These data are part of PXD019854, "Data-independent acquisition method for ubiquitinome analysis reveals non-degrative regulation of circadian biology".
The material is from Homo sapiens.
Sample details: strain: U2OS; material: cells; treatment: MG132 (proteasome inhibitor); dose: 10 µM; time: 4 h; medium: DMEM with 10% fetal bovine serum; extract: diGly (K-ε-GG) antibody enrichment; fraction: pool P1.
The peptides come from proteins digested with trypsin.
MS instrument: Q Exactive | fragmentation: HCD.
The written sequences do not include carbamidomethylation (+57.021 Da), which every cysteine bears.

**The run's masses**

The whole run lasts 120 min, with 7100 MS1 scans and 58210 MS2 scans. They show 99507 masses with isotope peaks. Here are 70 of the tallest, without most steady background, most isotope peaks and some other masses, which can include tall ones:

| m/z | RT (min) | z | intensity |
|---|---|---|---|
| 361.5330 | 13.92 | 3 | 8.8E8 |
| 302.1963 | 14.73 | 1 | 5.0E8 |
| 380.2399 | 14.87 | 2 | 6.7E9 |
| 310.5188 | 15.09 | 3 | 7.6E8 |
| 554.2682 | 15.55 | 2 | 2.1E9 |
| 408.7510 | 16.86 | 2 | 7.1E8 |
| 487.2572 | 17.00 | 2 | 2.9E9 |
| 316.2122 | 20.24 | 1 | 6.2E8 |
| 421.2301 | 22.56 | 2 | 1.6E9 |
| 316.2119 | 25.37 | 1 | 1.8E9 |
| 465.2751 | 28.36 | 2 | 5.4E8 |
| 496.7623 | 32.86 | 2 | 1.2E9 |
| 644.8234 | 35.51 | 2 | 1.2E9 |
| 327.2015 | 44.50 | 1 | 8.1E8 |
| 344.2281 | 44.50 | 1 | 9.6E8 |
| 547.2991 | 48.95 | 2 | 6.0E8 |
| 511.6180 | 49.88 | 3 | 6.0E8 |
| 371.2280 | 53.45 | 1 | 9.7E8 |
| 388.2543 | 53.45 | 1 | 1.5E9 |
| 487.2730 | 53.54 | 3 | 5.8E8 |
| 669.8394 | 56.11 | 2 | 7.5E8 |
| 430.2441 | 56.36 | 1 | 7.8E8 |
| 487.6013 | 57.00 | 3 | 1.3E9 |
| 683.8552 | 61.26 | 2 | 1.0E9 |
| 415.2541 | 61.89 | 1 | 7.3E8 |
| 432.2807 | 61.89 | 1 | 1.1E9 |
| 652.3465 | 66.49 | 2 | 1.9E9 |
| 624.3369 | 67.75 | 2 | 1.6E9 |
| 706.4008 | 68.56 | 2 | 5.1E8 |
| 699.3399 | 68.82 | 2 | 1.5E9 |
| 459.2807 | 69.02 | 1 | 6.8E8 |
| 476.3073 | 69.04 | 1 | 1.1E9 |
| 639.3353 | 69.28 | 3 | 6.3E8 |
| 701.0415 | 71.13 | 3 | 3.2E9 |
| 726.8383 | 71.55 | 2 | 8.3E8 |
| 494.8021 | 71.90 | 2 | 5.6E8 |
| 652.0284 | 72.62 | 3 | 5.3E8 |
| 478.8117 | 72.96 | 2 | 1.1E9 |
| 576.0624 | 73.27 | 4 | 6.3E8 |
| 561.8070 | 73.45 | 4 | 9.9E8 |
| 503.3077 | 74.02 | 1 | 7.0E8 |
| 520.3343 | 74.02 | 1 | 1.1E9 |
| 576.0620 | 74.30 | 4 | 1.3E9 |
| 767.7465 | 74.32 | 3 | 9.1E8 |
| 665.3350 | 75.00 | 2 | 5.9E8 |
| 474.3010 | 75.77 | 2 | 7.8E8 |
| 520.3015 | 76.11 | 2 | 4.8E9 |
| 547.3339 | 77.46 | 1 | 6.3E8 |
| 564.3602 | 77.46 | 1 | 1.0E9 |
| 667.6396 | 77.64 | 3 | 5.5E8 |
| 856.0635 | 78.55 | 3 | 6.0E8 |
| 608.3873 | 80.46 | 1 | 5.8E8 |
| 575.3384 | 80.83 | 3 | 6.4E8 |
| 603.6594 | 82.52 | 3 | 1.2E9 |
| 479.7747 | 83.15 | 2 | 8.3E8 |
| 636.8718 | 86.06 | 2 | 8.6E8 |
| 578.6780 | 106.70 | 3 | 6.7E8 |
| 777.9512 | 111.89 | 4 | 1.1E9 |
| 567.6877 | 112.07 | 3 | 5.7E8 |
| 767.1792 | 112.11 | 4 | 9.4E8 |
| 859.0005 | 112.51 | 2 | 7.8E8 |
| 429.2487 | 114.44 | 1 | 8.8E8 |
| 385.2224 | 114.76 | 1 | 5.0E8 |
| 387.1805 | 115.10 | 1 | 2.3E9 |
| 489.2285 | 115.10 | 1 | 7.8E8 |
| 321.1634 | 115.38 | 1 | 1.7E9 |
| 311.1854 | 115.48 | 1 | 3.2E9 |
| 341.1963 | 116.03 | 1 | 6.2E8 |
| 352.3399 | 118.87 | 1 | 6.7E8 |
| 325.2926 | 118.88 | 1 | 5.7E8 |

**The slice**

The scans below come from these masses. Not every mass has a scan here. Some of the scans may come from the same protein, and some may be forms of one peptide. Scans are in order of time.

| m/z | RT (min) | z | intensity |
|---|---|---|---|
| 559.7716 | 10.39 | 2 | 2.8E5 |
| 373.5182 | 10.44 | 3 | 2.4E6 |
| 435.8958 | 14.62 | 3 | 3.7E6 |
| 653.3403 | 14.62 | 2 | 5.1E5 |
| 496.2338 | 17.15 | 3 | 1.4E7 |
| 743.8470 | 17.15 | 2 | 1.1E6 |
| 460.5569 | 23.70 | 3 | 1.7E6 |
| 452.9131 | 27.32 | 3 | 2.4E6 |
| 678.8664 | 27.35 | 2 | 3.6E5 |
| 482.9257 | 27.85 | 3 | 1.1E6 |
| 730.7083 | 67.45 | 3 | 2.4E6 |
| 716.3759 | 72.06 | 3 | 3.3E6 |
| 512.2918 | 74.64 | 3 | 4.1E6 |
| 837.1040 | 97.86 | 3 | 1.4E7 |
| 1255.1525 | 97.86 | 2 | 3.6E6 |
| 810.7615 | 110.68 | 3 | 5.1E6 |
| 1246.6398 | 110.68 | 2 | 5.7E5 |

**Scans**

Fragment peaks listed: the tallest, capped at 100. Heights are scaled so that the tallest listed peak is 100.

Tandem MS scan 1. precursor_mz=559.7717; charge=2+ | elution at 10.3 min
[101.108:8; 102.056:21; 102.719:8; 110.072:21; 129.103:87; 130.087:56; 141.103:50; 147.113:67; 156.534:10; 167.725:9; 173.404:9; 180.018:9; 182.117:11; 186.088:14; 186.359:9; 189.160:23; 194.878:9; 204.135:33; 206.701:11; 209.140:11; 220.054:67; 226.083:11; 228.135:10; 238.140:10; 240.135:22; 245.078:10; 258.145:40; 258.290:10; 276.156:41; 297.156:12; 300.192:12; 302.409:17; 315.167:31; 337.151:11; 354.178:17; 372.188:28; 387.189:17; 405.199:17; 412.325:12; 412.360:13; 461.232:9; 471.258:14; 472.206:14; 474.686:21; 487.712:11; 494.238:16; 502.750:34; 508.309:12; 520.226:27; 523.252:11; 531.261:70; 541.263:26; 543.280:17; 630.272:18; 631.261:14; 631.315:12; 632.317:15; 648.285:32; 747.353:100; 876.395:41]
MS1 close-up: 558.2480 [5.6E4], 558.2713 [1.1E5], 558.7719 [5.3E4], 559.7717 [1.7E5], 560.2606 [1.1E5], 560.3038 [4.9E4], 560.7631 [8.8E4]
Candidate peptides:
- K[+114.0429]EVQDEEK - very high
From: NAD(P)H dehydrogenase [quinone] 1 (NQO1, P15559)
Interpreted peaks: 101.108 is K immonium, 102.056 is E immonium, 129.103 is y1-H2O, 130.087 is y1-NH3, 147.113 is y1, 258.145 is y2-H2O, 276.156 is y2, 354.178 is b2-H2O, 372.188 is b2, 387.189 is y3-H2O, 405.199 is y3, 471.258 is b3, 472.206 is EVQD internal, 520.226 is y4, 630.272 is y5-H2O, 631.261 is y5-NH3, 648.285 is y5, 747.353 is y6, 876.395 is y7

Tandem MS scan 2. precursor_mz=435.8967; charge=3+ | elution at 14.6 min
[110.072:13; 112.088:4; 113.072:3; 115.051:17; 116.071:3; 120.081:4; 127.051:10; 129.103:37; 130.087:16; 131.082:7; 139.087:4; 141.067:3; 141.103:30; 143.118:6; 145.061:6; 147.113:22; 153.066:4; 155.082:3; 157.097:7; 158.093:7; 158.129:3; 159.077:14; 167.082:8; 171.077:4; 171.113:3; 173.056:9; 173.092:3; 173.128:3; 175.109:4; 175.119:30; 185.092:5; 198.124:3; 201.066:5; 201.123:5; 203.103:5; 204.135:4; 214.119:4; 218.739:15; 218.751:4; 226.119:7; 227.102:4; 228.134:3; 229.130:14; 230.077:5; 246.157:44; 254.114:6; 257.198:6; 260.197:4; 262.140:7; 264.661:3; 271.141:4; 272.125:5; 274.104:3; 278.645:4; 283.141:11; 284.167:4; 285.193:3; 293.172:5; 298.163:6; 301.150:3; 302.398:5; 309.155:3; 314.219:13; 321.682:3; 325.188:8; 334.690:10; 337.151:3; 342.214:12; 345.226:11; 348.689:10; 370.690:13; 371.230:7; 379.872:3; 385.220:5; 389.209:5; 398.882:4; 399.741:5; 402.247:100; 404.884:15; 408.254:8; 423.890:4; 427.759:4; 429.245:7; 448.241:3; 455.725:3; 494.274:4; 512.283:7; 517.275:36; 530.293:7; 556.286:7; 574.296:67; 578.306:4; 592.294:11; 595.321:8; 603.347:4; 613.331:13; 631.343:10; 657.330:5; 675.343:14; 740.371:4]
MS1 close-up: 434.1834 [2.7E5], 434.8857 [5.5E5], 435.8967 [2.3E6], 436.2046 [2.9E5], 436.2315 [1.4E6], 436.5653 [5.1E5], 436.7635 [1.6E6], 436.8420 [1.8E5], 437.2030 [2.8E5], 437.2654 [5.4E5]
Candidate peptides:
- K[+114.0429]VSTTTGDGVAR - very high
From: DENN domain-containing protein 1A (DENND1A, Q8TEH3)
Interpreted peaks: 112.088 is R-NH3 immonium, 129.103 is GV-CO internal, 131.082 is TG-CO internal, 141.067 is TG-H2O internal, 143.118 is VA-CO internal, 145.061 is GD-CO internal, 157.097 is GV internal, 158.093 is y1-NH3, 159.077 is TG internal, 171.113 is VA internal, 173.056 is GD internal, 175.109 is TT-CO internal, 175.119 is y1, 185.092 is TT-H2O internal, 203.103 is TT internal, 228.134 is GVA internal, 229.130 is y2-NH3, 230.077 is GDG internal, 246.157 is y2, 272.125 is DGV internal, 274.104 is TGD internal, 278.645 is y6-H2O 2+, 314.219 is a2, 325.188 is b2-NH3, 342.214 is b2, 345.226 is y3, 385.220 is y4-NH3, 402.247 is y4, 429.245 is b3, 512.283 is b4-H2O, 517.275 is y5, 530.293 is b4, 556.286 is y6-H2O, 574.296 is y6, 603.347 is a5, 613.331 is b5-H2O, 631.343 is b5, 657.330 is y7-H2O, 675.343 is y7

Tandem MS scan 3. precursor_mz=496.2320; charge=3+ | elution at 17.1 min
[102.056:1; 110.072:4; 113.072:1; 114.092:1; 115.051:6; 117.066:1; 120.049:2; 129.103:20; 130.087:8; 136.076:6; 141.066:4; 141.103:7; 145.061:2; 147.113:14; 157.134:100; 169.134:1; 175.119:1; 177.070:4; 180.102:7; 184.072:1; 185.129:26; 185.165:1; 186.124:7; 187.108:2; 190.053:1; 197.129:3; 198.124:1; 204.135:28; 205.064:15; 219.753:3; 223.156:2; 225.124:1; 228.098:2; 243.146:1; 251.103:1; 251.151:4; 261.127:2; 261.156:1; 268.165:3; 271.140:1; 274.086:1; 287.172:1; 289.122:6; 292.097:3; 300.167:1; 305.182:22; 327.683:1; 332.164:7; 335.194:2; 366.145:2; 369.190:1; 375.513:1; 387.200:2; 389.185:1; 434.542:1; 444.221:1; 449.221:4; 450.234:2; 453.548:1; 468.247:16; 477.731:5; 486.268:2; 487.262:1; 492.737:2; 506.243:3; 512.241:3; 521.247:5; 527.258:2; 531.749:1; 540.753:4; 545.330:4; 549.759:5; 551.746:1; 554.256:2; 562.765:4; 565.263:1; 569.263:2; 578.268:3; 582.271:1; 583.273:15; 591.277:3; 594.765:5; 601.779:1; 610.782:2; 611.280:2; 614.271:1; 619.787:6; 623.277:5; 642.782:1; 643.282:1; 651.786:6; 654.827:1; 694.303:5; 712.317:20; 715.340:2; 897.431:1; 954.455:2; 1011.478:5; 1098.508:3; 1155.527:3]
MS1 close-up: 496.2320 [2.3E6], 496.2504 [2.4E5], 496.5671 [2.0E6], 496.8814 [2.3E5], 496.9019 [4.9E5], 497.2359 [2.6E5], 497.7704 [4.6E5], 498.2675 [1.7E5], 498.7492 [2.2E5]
Candidate peptides:
- AIM[+15.9949]GSGK[+114.0429]EDYTGK - very high
From: Spermine synthase (SMS, P52788)
Interpreted peaks: 102.056 is E immonium, 117.066 is GS-CO internal, 129.103 is y1-H2O, 130.087 is y1-NH3, 136.076 is Y immonium, 145.061 is GS internal, 147.113 is y1, 157.134 is a2, 177.070 is M[+15.9949]G-CO internal, 185.129 is b2, 186.124 is y2-H2O, 187.108 is y2-NH3, 204.135 is y2, 205.064 is M[+15.9949]G internal, 261.127 is IM[+15.9949] internal, 268.165 is b3-CH4SO, 274.086 is M[+15.9949]GS-H2O internal, 287.172 is y3-H2O, 292.097 is M[+15.9949]GS internal, 300.167 is GK[+114.0429] internal, 305.182 is y3, 332.164 is b3, 369.190 is SGK[+114.0429]-H2O internal, 387.200 is SGK[+114.0429] internal, 389.185 is b4, 444.221 is GSGK[+114.0429] internal, 450.234 is y4-H2O, 468.247 is y4, 477.731 is y7 2+, 506.243 is y8 2+, 540.753 is y9-H2O 2+, 549.759 is y9 2+, 565.263 is y5-H2O, 569.263 is y10-H2O 2+, 578.268 is y10 2+, 583.273 is y5, 619.787 is y11-CH4SO 2+, 642.782 is y11-H2O 2+, 643.282 is y11-H2O 2+ isotope, 651.786 is y11 2+, 694.303 is y6-H2O, 712.317 is y6, 954.455 is y7, 1011.478 is y8, 1098.508 is y9, 1155.527 is y10

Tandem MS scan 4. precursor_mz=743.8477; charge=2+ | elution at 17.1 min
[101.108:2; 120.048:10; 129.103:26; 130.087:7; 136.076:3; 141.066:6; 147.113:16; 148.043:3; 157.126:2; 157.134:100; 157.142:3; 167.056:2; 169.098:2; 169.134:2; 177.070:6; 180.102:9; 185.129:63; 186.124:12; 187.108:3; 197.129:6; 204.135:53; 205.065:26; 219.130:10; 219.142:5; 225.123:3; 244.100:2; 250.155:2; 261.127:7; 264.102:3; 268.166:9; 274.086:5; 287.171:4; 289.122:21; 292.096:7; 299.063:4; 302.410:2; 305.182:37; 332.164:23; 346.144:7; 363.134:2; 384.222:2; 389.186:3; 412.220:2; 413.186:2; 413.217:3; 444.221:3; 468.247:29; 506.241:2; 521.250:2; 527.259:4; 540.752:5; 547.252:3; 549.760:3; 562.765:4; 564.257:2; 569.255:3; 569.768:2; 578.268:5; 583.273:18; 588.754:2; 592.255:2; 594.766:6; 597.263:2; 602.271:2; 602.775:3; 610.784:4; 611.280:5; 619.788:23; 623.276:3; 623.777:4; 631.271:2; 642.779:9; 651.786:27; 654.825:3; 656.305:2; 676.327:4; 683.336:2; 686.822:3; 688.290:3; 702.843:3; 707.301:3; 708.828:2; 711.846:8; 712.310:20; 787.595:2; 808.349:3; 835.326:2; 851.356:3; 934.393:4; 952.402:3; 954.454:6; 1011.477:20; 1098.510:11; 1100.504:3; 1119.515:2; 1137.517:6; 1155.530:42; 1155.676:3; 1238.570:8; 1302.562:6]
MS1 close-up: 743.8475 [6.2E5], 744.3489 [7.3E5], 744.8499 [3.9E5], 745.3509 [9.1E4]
Same neutral mass as scan 3, at another charge and at about the same time. The peaks in common include that scan's y7, y8, y8 2+, y9, y9 2+, y10, y10 2+ and y11 2+.
Candidate peptides:
- AIM[+15.9949]GSGK[+114.0429]EDYTGK - very high
From: Spermine synthase (SMS, P52788)
Interpreted peaks: 101.108 is K immonium, 129.103 is y1-H2O, 130.087 is y1-NH3, 136.076 is Y immonium, 147.113 is y1, 157.134 is a2, 177.070 is M[+15.9949]G-CO internal, 185.129 is b2, 186.124 is y2-H2O, 187.108 is y2-NH3, 204.135 is y2, 205.065 is M[+15.9949]G internal, 261.127 is IM[+15.9949] internal, 268.166 is b3-CH4SO, 274.086 is M[+15.9949]GS-H2O internal, 287.171 is y3-H2O, 292.096 is M[+15.9949]GS internal, 305.182 is y3, 332.164 is b3, 389.186 is b4, 412.220 is b5-CH4SO, 444.221 is GSGK[+114.0429] internal, 468.247 is y4, 506.241 is y8 2+, 540.752 is y9-H2O 2+, 549.760 is y9 2+, 578.268 is y10 2+, 583.273 is y5, 619.788 is y11-CH4SO 2+, 642.779 is y11-H2O 2+, 651.786 is y11 2+, 711.846 is p-CH4SO 2+, 712.310 is y6, 954.454 is y7, 1011.477 is y8, 1098.510 is y9, 1137.517 is y10-H2O, 1155.530 is y10, 1238.570 is y11-CH4SO, 1302.562 is y11

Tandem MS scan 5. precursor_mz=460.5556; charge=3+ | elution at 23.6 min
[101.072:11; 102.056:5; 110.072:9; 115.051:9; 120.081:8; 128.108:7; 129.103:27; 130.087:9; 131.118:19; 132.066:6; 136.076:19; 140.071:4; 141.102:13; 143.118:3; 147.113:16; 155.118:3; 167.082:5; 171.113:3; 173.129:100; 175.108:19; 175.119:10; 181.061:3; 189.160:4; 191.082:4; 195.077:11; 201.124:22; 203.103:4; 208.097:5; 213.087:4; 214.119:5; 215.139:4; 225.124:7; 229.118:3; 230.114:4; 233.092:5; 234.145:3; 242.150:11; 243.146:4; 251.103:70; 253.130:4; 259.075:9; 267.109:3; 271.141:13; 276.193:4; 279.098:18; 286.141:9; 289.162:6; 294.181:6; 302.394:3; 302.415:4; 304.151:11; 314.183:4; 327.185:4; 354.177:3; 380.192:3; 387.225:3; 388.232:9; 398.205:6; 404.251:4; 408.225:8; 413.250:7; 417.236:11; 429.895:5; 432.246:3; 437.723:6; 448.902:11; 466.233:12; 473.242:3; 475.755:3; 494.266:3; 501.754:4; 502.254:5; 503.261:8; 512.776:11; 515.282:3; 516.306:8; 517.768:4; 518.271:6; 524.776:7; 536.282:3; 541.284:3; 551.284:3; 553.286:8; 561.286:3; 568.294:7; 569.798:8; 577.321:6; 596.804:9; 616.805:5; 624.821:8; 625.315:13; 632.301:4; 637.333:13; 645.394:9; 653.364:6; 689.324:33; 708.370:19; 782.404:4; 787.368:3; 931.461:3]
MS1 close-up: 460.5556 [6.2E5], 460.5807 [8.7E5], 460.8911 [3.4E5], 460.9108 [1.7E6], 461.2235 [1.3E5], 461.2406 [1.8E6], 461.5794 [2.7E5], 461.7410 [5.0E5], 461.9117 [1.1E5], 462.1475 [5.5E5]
Candidate peptides:
- DYVAK[+114.0429]GEDVNR - very high
From: Myotrophin (MTPN, P58546)
Interpreted peaks: 102.056 is E immonium, 136.076 is Y immonium, 175.119 is y1, 251.103 is a2, 279.098 is b2, 289.162 is y2, 388.232 is y3, 413.250 is VAK[+114.0429] internal, 466.233 is y7 2+, 501.754 is y8 2+, 503.261 is y4, 551.284 is y9 2+, 632.301 is y5, 689.324 is y6, 931.461 is y7

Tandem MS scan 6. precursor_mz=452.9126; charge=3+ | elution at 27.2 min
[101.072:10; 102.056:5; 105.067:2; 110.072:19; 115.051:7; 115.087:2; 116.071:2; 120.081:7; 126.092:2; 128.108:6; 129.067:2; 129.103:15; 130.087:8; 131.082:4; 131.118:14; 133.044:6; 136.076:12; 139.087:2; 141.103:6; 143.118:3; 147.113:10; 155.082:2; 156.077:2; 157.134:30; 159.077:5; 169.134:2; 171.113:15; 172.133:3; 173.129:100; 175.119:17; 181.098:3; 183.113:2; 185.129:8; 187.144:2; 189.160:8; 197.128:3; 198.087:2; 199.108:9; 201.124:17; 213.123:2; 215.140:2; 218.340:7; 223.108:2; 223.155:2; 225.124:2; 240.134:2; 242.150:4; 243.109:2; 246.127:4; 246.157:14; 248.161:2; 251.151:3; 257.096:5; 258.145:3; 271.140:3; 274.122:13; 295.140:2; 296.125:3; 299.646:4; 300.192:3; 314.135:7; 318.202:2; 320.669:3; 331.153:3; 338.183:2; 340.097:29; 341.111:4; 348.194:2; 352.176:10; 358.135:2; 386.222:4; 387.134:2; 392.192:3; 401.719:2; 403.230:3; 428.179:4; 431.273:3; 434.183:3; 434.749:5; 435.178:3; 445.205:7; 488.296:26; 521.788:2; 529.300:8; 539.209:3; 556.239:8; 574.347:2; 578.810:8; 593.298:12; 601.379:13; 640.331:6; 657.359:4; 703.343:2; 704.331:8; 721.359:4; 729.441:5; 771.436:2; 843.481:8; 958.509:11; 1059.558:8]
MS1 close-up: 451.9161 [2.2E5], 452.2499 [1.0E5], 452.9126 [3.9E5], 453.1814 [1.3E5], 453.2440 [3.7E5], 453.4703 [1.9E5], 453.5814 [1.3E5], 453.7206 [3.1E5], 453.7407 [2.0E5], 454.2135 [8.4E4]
Candidate peptides:
- SIPTDNQIK[+114.0429]AR - very high
From: NAD(P)H dehydrogenase [quinone] 1 (NQO1, P15559)
Interpreted peaks: 101.072 is Q immonium, 173.129 is a2, 175.119 is y1, 183.113 is b2-H2O, 201.124 is b2, 246.157 is y2, 296.125 is PTD-H2O internal, 314.135 is PTD internal, 358.135 is DNQ internal, 428.179 is PTDN internal, 488.296 is y3, 556.239 is PTDNQ internal, 578.810 is y9 2+, 601.379 is y4, 729.441 is y5, 843.481 is y6, 958.509 is y7, 1059.558 is y8

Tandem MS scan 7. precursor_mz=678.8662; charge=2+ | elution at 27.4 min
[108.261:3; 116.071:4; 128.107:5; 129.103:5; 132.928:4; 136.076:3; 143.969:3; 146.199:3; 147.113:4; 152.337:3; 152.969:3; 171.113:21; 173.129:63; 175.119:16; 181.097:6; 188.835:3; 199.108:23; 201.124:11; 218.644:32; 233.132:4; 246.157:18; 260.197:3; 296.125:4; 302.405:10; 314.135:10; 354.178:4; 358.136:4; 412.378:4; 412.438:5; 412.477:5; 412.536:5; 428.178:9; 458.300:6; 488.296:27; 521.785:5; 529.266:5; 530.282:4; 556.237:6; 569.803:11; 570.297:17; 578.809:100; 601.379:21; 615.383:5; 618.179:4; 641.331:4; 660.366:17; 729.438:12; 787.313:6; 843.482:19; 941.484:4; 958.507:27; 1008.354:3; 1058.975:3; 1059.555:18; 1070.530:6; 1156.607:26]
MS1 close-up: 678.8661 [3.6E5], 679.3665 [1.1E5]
The same neutral mass as scan 6, at another charge and at about the same time. The peaks in common include scan 6's y2, y3, y4, y5, y6, y7, y8 and y9 2+.
Candidate peptides:
- SIPTDNQIK[+114.0429]AR - very high
From: NAD(P)H dehydrogenase [quinone] 1 (NQO1, P15559)
Interpreted peaks: 171.113 is PT-CO internal, 173.129 is a2, 175.119 is y1, 181.097 is PT-H2O internal, 199.108 is PT internal, 201.124 is b2, 246.157 is y2, 296.125 is PTD-H2O internal, 314.135 is PTD internal, 358.136 is DNQ internal, 428.178 is PTDN internal, 488.296 is y3, 530.282 is y8 2+, 556.237 is PTDNQ internal, 569.803 is y9-H2O 2+, 570.297 is y9-NH3 2+, 578.809 is y9 2+, 601.379 is y4, 729.438 is y5, 843.482 is y6, 941.484 is y7-NH3, 958.507 is y7, 1059.555 is y8, 1156.607 is y9

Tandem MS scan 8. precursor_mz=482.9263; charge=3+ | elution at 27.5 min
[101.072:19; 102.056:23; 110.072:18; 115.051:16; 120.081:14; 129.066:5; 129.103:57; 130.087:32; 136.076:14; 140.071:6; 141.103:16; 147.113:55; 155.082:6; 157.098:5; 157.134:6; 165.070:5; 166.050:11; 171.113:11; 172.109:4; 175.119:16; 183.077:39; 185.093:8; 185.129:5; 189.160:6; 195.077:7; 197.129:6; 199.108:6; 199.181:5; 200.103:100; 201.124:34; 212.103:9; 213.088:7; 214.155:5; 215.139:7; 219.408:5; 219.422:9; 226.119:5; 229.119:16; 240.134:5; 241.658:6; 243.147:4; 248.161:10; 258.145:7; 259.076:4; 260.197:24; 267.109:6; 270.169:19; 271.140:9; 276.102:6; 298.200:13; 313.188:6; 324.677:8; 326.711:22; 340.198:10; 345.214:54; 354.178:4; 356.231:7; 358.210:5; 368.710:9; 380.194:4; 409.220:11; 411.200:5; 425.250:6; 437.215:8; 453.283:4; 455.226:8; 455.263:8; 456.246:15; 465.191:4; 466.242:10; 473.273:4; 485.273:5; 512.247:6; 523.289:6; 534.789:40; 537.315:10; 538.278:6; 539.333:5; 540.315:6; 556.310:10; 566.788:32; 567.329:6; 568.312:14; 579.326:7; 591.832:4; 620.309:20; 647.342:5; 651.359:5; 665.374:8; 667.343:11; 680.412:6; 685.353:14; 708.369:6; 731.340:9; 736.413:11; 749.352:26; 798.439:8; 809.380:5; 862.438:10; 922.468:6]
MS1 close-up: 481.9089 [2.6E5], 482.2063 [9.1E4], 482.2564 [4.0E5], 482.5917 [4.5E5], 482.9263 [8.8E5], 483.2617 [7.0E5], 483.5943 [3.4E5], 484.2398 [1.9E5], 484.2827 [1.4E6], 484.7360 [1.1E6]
Candidate peptides:
- QTK[+114.0429]LLEM[+15.9949]QPTK - very high
From: Sorting nexin-19 (SNX19, Q92543)
Interpreted peaks: 101.072 is a1, 102.056 is E immonium, 129.103 is y1-H2O, 130.087 is y1-NH3, 147.113 is y1, 212.103 is b2-H2O, 213.088 is b2-NH3, 248.161 is y2, 345.214 is y3, 455.226 is b3-NH3, 455.263 is y4-H2O, 456.246 is y4-NH3, 473.273 is y4, 556.310 is y5-CH4SO, 567.329 is b4-H2O, 568.312 is b4-NH3, 620.309 is y5, 680.412 is b5-H2O, 685.353 is y6-CH4SO, 731.340 is y6-H2O, 749.352 is y6, 798.439 is y7-CH4SO, 862.438 is y7

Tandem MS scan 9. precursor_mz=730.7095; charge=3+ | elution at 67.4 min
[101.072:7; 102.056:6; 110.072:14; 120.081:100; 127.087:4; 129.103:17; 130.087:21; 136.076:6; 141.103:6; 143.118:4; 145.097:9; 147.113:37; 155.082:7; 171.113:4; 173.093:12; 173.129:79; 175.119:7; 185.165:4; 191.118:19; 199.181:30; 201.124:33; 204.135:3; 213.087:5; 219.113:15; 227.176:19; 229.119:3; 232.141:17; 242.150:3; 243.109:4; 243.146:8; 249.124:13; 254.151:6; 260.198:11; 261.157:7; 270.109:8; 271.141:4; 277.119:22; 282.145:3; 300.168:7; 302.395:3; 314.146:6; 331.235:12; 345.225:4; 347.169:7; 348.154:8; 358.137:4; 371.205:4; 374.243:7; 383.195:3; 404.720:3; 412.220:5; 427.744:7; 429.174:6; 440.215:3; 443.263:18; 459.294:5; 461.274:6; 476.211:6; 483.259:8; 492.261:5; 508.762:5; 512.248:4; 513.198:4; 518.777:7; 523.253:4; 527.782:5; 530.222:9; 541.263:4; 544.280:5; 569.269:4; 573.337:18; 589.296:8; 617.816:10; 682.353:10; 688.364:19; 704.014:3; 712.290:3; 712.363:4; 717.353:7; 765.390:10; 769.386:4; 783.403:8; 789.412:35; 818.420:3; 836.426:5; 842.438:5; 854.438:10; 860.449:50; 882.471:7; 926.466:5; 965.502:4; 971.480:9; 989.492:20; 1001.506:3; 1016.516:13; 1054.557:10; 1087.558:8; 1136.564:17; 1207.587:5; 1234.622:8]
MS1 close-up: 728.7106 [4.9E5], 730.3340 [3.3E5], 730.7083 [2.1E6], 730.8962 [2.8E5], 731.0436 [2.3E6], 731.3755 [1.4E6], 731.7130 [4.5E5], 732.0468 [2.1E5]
Candidate peptides:
- TVK[+114.0429]GPDGLTAFEATDNQAIK - very high
From: Myotrophin (MTPN, P58546)
Interpreted peaks: 101.072 is Q immonium, 102.056 is E immonium, 120.081 is F immonium, 127.087 is GP-CO internal, 129.103 is y1-H2O, 130.087 is y1-NH3, 143.118 is GL-CO internal, 145.097 is TA-CO internal, 147.113 is y1, 155.082 is GP internal, 171.113 is GL internal, 173.093 is TA internal, 173.129 is a2, 191.118 is AF-CO internal, 201.124 is b2, 213.087 is PD internal, 219.113 is AF internal, 243.109 is NQ internal, 249.124 is FE-CO internal, 260.198 is y2, 270.109 is GPD internal, 277.119 is FE internal, 300.168 is K[+114.0429]G internal, 314.146 is NQA internal, 331.235 is y3, 348.154 is AFE internal, 358.137 is DNQ internal, 383.195 is PDGL internal, 429.174 is DNQA internal, 443.263 is b3, 459.294 is y4, 483.259 is b4-NH3, 492.261 is b9 2+, 512.248 is K[+114.0429]GPD internal, 518.777 is b10-H2O 2+, 527.782 is b10 2+, 573.337 is y5, 688.364 is y6, 712.363 is b6, 769.386 is b7, 789.412 is y7, 842.438 is y8-H2O, 860.449 is y8, 882.471 is b8, 965.502 is b9-H2O, 971.480 is y9-H2O, 989.492 is y9, 1054.557 is b10, 1136.564 is y10

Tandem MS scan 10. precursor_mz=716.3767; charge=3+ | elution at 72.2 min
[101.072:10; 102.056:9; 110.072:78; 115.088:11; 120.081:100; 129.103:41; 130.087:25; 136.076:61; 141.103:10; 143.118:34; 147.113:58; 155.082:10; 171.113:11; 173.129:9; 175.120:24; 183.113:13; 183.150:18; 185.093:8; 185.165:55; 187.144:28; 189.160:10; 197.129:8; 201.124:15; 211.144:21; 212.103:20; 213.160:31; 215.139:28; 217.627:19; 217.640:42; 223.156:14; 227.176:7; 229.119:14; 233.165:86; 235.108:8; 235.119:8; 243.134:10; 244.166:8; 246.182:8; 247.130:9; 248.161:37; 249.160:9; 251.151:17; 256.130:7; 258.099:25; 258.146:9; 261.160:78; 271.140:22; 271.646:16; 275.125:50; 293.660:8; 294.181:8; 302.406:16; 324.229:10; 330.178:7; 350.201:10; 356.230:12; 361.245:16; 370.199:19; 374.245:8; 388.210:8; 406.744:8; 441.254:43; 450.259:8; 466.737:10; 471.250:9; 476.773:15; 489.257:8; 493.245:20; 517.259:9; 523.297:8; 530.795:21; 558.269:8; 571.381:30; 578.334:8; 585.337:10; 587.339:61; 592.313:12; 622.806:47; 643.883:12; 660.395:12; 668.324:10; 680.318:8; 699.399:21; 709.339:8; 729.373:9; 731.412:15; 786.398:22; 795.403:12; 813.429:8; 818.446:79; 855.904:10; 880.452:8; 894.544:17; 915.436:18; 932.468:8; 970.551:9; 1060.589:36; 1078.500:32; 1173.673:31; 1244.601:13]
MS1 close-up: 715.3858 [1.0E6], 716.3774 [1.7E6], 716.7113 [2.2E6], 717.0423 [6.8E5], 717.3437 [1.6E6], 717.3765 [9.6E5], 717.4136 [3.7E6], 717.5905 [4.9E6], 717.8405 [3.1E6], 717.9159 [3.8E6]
Candidate peptides:
- HHITPLLSAVYEGHVSCVK - very high
From: Myotrophin (MTPN, P58546)
Interpreted peaks: 102.056 is E immonium, 110.072 is H immonium, 129.103 is y1-H2O, 130.087 is y1-NH3, 136.076 is Y immonium, 147.113 is y1, 246.182 is y2, 258.146 is SAV internal, 275.125 is b2, 293.660 is b5 2+, 324.229 is PLL internal, 350.201 is b6 2+, 370.199 is b3-H2O, 388.210 is b3, 406.744 is b7 2+, 441.254 is b8-H2O 2+, 450.259 is b8 2+, 471.250 is b4-H2O, 476.773 is b9-H2O 2+, 489.257 is b4, 493.245 is y4, 592.313 is y5, 668.324 is y12 2+, 699.399 is b6, 729.373 is y6, 786.398 is y7, 880.452 is y16 2+, 915.436 is y8, 970.551 is b9, 1078.500 is y9

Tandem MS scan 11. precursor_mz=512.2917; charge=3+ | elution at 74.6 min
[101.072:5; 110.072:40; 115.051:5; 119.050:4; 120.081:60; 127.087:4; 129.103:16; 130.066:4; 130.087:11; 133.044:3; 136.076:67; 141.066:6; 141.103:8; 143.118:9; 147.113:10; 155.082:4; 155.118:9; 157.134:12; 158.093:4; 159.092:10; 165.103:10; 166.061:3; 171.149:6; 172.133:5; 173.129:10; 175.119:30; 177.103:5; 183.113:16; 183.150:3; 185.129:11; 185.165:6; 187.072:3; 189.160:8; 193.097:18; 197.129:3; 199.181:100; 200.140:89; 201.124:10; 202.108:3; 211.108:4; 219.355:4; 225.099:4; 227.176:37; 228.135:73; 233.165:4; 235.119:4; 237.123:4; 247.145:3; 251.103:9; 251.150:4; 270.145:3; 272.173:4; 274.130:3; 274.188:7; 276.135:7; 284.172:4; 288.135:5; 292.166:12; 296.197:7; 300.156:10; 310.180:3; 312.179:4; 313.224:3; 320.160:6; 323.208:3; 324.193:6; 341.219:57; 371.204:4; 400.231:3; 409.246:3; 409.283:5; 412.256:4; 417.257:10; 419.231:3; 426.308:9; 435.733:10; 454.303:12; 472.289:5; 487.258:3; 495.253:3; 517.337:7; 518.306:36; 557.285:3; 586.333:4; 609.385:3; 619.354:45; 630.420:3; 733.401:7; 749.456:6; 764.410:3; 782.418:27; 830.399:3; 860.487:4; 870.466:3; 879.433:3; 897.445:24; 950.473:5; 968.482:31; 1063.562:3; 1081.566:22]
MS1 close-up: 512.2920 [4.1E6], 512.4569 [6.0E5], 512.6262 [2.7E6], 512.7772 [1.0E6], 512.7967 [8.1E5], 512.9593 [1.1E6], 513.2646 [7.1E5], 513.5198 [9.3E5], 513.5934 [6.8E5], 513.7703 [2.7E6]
Candidate peptides:
- LLNILADYTTK[+114.0429]R - very high
From: DENN domain-containing protein 1A (DENND1A, Q8TEH3)
Interpreted peaks: 136.076 is Y immonium, 157.134 is LA-CO internal, 158.093 is y1-NH3, 175.119 is y1, 185.129 is LA internal, 187.072 is AD internal, 199.181 is a2, 200.140 is LN-CO internal, 227.176 is b2, 228.135 is LN internal, 300.156 is LAD internal, 310.180 is y4 2+, 313.224 is a3, 323.208 is b3-H2O, 324.193 is b3-NH3, 341.219 is b3, 400.231 is y2-NH3, 412.256 is NILA internal, 417.257 is y2, 426.308 is a4, 454.303 is b4, 518.306 is y3, 619.354 is y4, 764.410 is y5-H2O, 782.418 is y5, 879.433 is y6-H2O, 897.445 is y6, 950.473 is y7-H2O, 968.482 is y7, 1063.562 is y8-H2O, 1081.566 is y8

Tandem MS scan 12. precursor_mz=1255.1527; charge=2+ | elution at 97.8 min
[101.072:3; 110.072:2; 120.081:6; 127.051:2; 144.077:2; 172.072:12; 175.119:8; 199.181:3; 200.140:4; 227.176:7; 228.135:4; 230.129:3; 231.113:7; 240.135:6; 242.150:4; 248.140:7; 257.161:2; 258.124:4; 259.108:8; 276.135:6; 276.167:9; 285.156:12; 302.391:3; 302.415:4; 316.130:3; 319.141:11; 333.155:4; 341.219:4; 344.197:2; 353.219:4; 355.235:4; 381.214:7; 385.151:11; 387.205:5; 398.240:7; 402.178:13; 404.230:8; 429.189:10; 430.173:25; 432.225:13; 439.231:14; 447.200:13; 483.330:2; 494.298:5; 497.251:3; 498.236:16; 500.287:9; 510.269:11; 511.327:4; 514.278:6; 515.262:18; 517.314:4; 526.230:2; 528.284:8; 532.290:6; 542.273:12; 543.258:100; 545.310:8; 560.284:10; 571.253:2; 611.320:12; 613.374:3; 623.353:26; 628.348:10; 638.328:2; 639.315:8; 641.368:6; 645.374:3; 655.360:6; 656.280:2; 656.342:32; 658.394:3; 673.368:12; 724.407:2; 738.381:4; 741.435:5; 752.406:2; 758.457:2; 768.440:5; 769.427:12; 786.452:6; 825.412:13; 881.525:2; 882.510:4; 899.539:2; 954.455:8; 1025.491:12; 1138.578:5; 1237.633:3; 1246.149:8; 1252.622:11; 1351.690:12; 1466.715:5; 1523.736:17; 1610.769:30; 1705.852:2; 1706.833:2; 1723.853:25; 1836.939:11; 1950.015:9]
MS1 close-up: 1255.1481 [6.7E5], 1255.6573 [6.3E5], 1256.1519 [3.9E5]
Candidate peptides:
- QFGNILILSGDVNLAESDLAYTR - very high
From: Spermine synthase (SMS, P52788)
Interpreted peaks: 101.072 is a1, 120.081 is F immonium, 144.077 is GN-CO internal, 172.072 is GN internal, 175.119 is y1, 199.181 is IL-CO internal, 200.140 is NI-CO internal, 227.176 is IL internal, 228.135 is NI internal, 248.140 is a2, 258.124 is b2-H2O, 259.108 is b2-NH3, 276.135 is b2, 276.167 is y2, 285.156 is GNI internal, 316.130 is b3-NH3, 319.141 is FGN internal, 333.155 is b3, 341.219 is NIL internal, 398.240 is GNIL internal, 429.189 is b4-H2O, 430.173 is b4-NH3, 432.225 is FGNI internal, 439.231 is y3, 447.200 is b4, 510.269 is y4, 532.290 is a5, 542.273 is b5-H2O, 543.258 is b5-NH3, 560.284 is b5, 623.353 is y5, 645.374 is a6, 655.360 is b6-H2O, 656.342 is b6-NH3, 673.368 is b6, 738.381 is y6, 758.457 is a7, 768.440 is b7-H2O, 769.427 is b7-NH3, 786.452 is b7, 825.412 is y7, 881.525 is b8-H2O, 882.510 is b8-NH3, 899.539 is b8, 954.455 is y8, 1025.491 is y9, 1138.578 is y10, 1246.149 is p-H2O 2+, 1252.622 is y11, 1351.690 is y12, 1466.715 is y13, 1523.736 is y14, 1610.769 is y15, 1705.852 is y16-H2O, 1706.833 is y16-NH3, 1723.853 is y16, 1836.939 is y17, 1950.015 is y18

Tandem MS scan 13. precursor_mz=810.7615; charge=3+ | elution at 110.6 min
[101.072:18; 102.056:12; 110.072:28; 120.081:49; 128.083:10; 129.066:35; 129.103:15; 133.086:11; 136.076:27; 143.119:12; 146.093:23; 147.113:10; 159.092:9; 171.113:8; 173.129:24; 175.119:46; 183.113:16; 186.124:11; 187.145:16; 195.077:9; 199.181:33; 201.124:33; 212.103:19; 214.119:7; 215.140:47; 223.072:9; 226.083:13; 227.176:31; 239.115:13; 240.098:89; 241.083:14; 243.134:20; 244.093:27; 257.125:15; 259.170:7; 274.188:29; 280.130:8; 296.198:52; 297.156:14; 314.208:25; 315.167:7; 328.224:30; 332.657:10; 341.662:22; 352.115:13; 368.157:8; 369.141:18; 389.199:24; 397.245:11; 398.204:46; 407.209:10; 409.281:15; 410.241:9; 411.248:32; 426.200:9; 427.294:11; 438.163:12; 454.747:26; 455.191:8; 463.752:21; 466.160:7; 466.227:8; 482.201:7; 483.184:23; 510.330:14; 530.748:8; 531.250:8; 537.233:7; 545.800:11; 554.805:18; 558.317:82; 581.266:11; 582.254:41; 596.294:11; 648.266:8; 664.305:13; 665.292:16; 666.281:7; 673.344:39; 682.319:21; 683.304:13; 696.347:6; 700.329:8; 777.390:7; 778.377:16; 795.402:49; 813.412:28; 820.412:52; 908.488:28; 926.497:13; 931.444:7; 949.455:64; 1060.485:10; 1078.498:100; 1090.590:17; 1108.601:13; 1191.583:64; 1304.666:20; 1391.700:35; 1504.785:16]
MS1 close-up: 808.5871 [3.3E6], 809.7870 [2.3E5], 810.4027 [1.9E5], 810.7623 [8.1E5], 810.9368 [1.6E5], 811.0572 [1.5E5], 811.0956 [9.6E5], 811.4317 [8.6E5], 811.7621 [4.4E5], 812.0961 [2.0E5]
Candidate peptides:
- QQENVTLLLSLLEEFDFHVR - very high
From: General vesicular transport factor p115 (USO1, O60763)
Interpreted peaks: 101.072 is a1, 102.056 is E immonium, 110.072 is H immonium, 120.081 is F immonium, 173.129 is VT-CO internal, 175.119 is y1, 183.113 is VT-H2O internal, 186.124 is NV-CO internal, 187.145 is TL-CO internal, 199.181 is LL-CO internal, 201.124 is VT internal, 214.119 is NV internal, 215.140 is TL internal, 226.083 is EN-H2O internal, 227.176 is LL internal, 239.115 is b2-H2O, 240.098 is b2-NH3, 243.134 is LE internal, 244.093 is EN internal, 257.125 is b2, 274.188 is y2, 296.198 is VTL-H2O internal, 297.156 is NVT-H2O internal, 314.208 is VTL internal, 315.167 is NVT internal, 328.224 is TLL internal, 368.157 is b3-H2O, 369.141 is b3-NH3, 411.248 is y3, 427.294 is VTLL internal, 466.227 is y7-H2O 2+, 482.201 is b4-H2O, 483.184 is b4-NH3, 530.748 is y8-H2O 2+, 531.250 is y8-H2O 2+ isotope, 558.317 is y4, 581.266 is b5-H2O, 582.254 is b5-NH3, 596.294 is y9 2+, 673.344 is y5, 682.319 is b6-H2O, 683.304 is b6-NH3, 696.347 is y11 2+, 700.329 is b6, 795.402 is b7-H2O, 813.412 is b7, 820.412 is y6, 908.488 is b8-H2O, 926.497 is b8, 931.444 is y7-H2O, 949.455 is y7, 1060.485 is y8-H2O, 1078.498 is y8, 1108.601 is b10-H2O, 1191.583 is y9, 1304.666 is y10, 1391.700 is y11, 1504.785 is y12

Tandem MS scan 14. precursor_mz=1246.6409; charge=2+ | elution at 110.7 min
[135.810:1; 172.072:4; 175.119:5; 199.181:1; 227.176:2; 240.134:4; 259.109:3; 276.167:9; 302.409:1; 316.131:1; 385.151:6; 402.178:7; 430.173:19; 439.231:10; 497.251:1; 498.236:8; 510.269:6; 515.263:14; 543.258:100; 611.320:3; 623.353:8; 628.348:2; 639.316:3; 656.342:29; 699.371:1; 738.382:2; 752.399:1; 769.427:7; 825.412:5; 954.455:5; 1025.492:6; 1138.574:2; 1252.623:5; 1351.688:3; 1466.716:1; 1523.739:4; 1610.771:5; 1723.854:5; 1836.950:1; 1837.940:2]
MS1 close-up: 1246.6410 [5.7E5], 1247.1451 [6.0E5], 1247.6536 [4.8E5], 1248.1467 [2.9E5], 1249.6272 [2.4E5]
Compared with scan 12, this peptide measures about 17.02 Da lighter. Recurring here: that scan's y10, y11, y12, y13, y14, y15, y16 and y17. Shifted by that mass: that scan's b2 to 259.109, b3 to 316.131, b4 to 430.173, b5 to 543.258, b6 to 656.342.
Candidate peptides:
- [-17.0265]-QFGNILILSGDVNLAESDLAYTR - very high
From: Spermine synthase (SMS, P52788)
Interpreted peaks: 172.072 is GN internal, 175.119 is y1, 199.181 is IL-CO internal, 227.176 is IL internal, 259.109 is b2, 276.167 is y2, 316.131 is b3, 402.178 is a4, 430.173 is b4, 439.231 is y3, 510.269 is y4, 515.263 is a5, 543.258 is b5, 623.353 is y5, 628.348 is a6, 639.316 is b6-NH3, 656.342 is b6, 738.382 is y6, 752.399 is b7-NH3, 769.427 is b7, 825.412 is y7, 954.455 is y8, 1025.492 is y9, 1138.574 is y10, 1252.623 is y11, 1351.688 is y12, 1466.716 is y13, 1523.739 is y14, 1610.771 is y15, 1723.854 is y16, 1836.950 is y17, 1837.940 is y17 isotope

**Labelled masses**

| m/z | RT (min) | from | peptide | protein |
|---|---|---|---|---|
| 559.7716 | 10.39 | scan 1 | K[+114.0429]EVQDEEK | NQO1 |
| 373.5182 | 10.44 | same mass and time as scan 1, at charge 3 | K[+114.0429]EVQDEEK | NQO1 |
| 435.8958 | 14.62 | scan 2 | K[+114.0429]VSTTTGDGVAR | DENND1A |
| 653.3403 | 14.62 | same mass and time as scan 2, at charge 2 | K[+114.0429]VSTTTGDGVAR | DENND1A |
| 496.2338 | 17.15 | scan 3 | AIM[+15.9949]GSGK[+114.0429]EDYTGK | SMS |
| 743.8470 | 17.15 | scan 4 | AIM[+15.9949]GSGK[+114.0429]EDYTGK | SMS |
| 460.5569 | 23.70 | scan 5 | DYVAK[+114.0429]GEDVNR | MTPN |
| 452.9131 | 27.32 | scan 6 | SIPTDNQIK[+114.0429]AR | NQO1 |
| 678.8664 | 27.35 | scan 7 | SIPTDNQIK[+114.0429]AR | NQO1 |
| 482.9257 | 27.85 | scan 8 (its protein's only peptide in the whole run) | QTK[+114.0429]LLEM[+15.9949]QPTK | SNX19 (rests on one peptide) |
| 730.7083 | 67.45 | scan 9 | TVK[+114.0429]GPDGLTAFEATDNQAIK | MTPN |
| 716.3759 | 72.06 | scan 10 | HHITPLLSAVYEGHVSCVK | MTPN |
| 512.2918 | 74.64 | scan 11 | LLNILADYTTK[+114.0429]R | DENND1A |
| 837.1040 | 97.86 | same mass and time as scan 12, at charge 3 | QFGNILILSGDVNLAESDLAYTR | SMS |
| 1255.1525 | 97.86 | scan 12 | QFGNILILSGDVNLAESDLAYTR | SMS |
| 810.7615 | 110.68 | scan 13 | QQENVTLLLSLLEEFDFHVR | USO1 |
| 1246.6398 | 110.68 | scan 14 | [-17.0265]-QFGNILILSGDVNLAESDLAYTR | SMS |

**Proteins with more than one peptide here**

- Scans 1, 6 and 7: 2 peptides of NAD(P)H dehydrogenase [quinone] 1 (NQO1, P15559). These scans cover residues 241-248 and 263-273 of its 274 residues.
- Scans 2 and 11: 2 peptides of DENN domain-containing protein 1A (DENND1A, Q8TEH3). These scans cover residues 112-123 and 299-310 of its 1009 residues.
- Scans 3, 4, 12 and 14: 2 peptides of Spermine synthase (SMS, P52788). These scans cover residues 157-192 of its 366 residues.
- Scans 5, 9 and 10: 3 peptides of Myotrophin (MTPN, P58546). These scans cover residues 20-30, 67-85 and 95-114 of its 118 residues.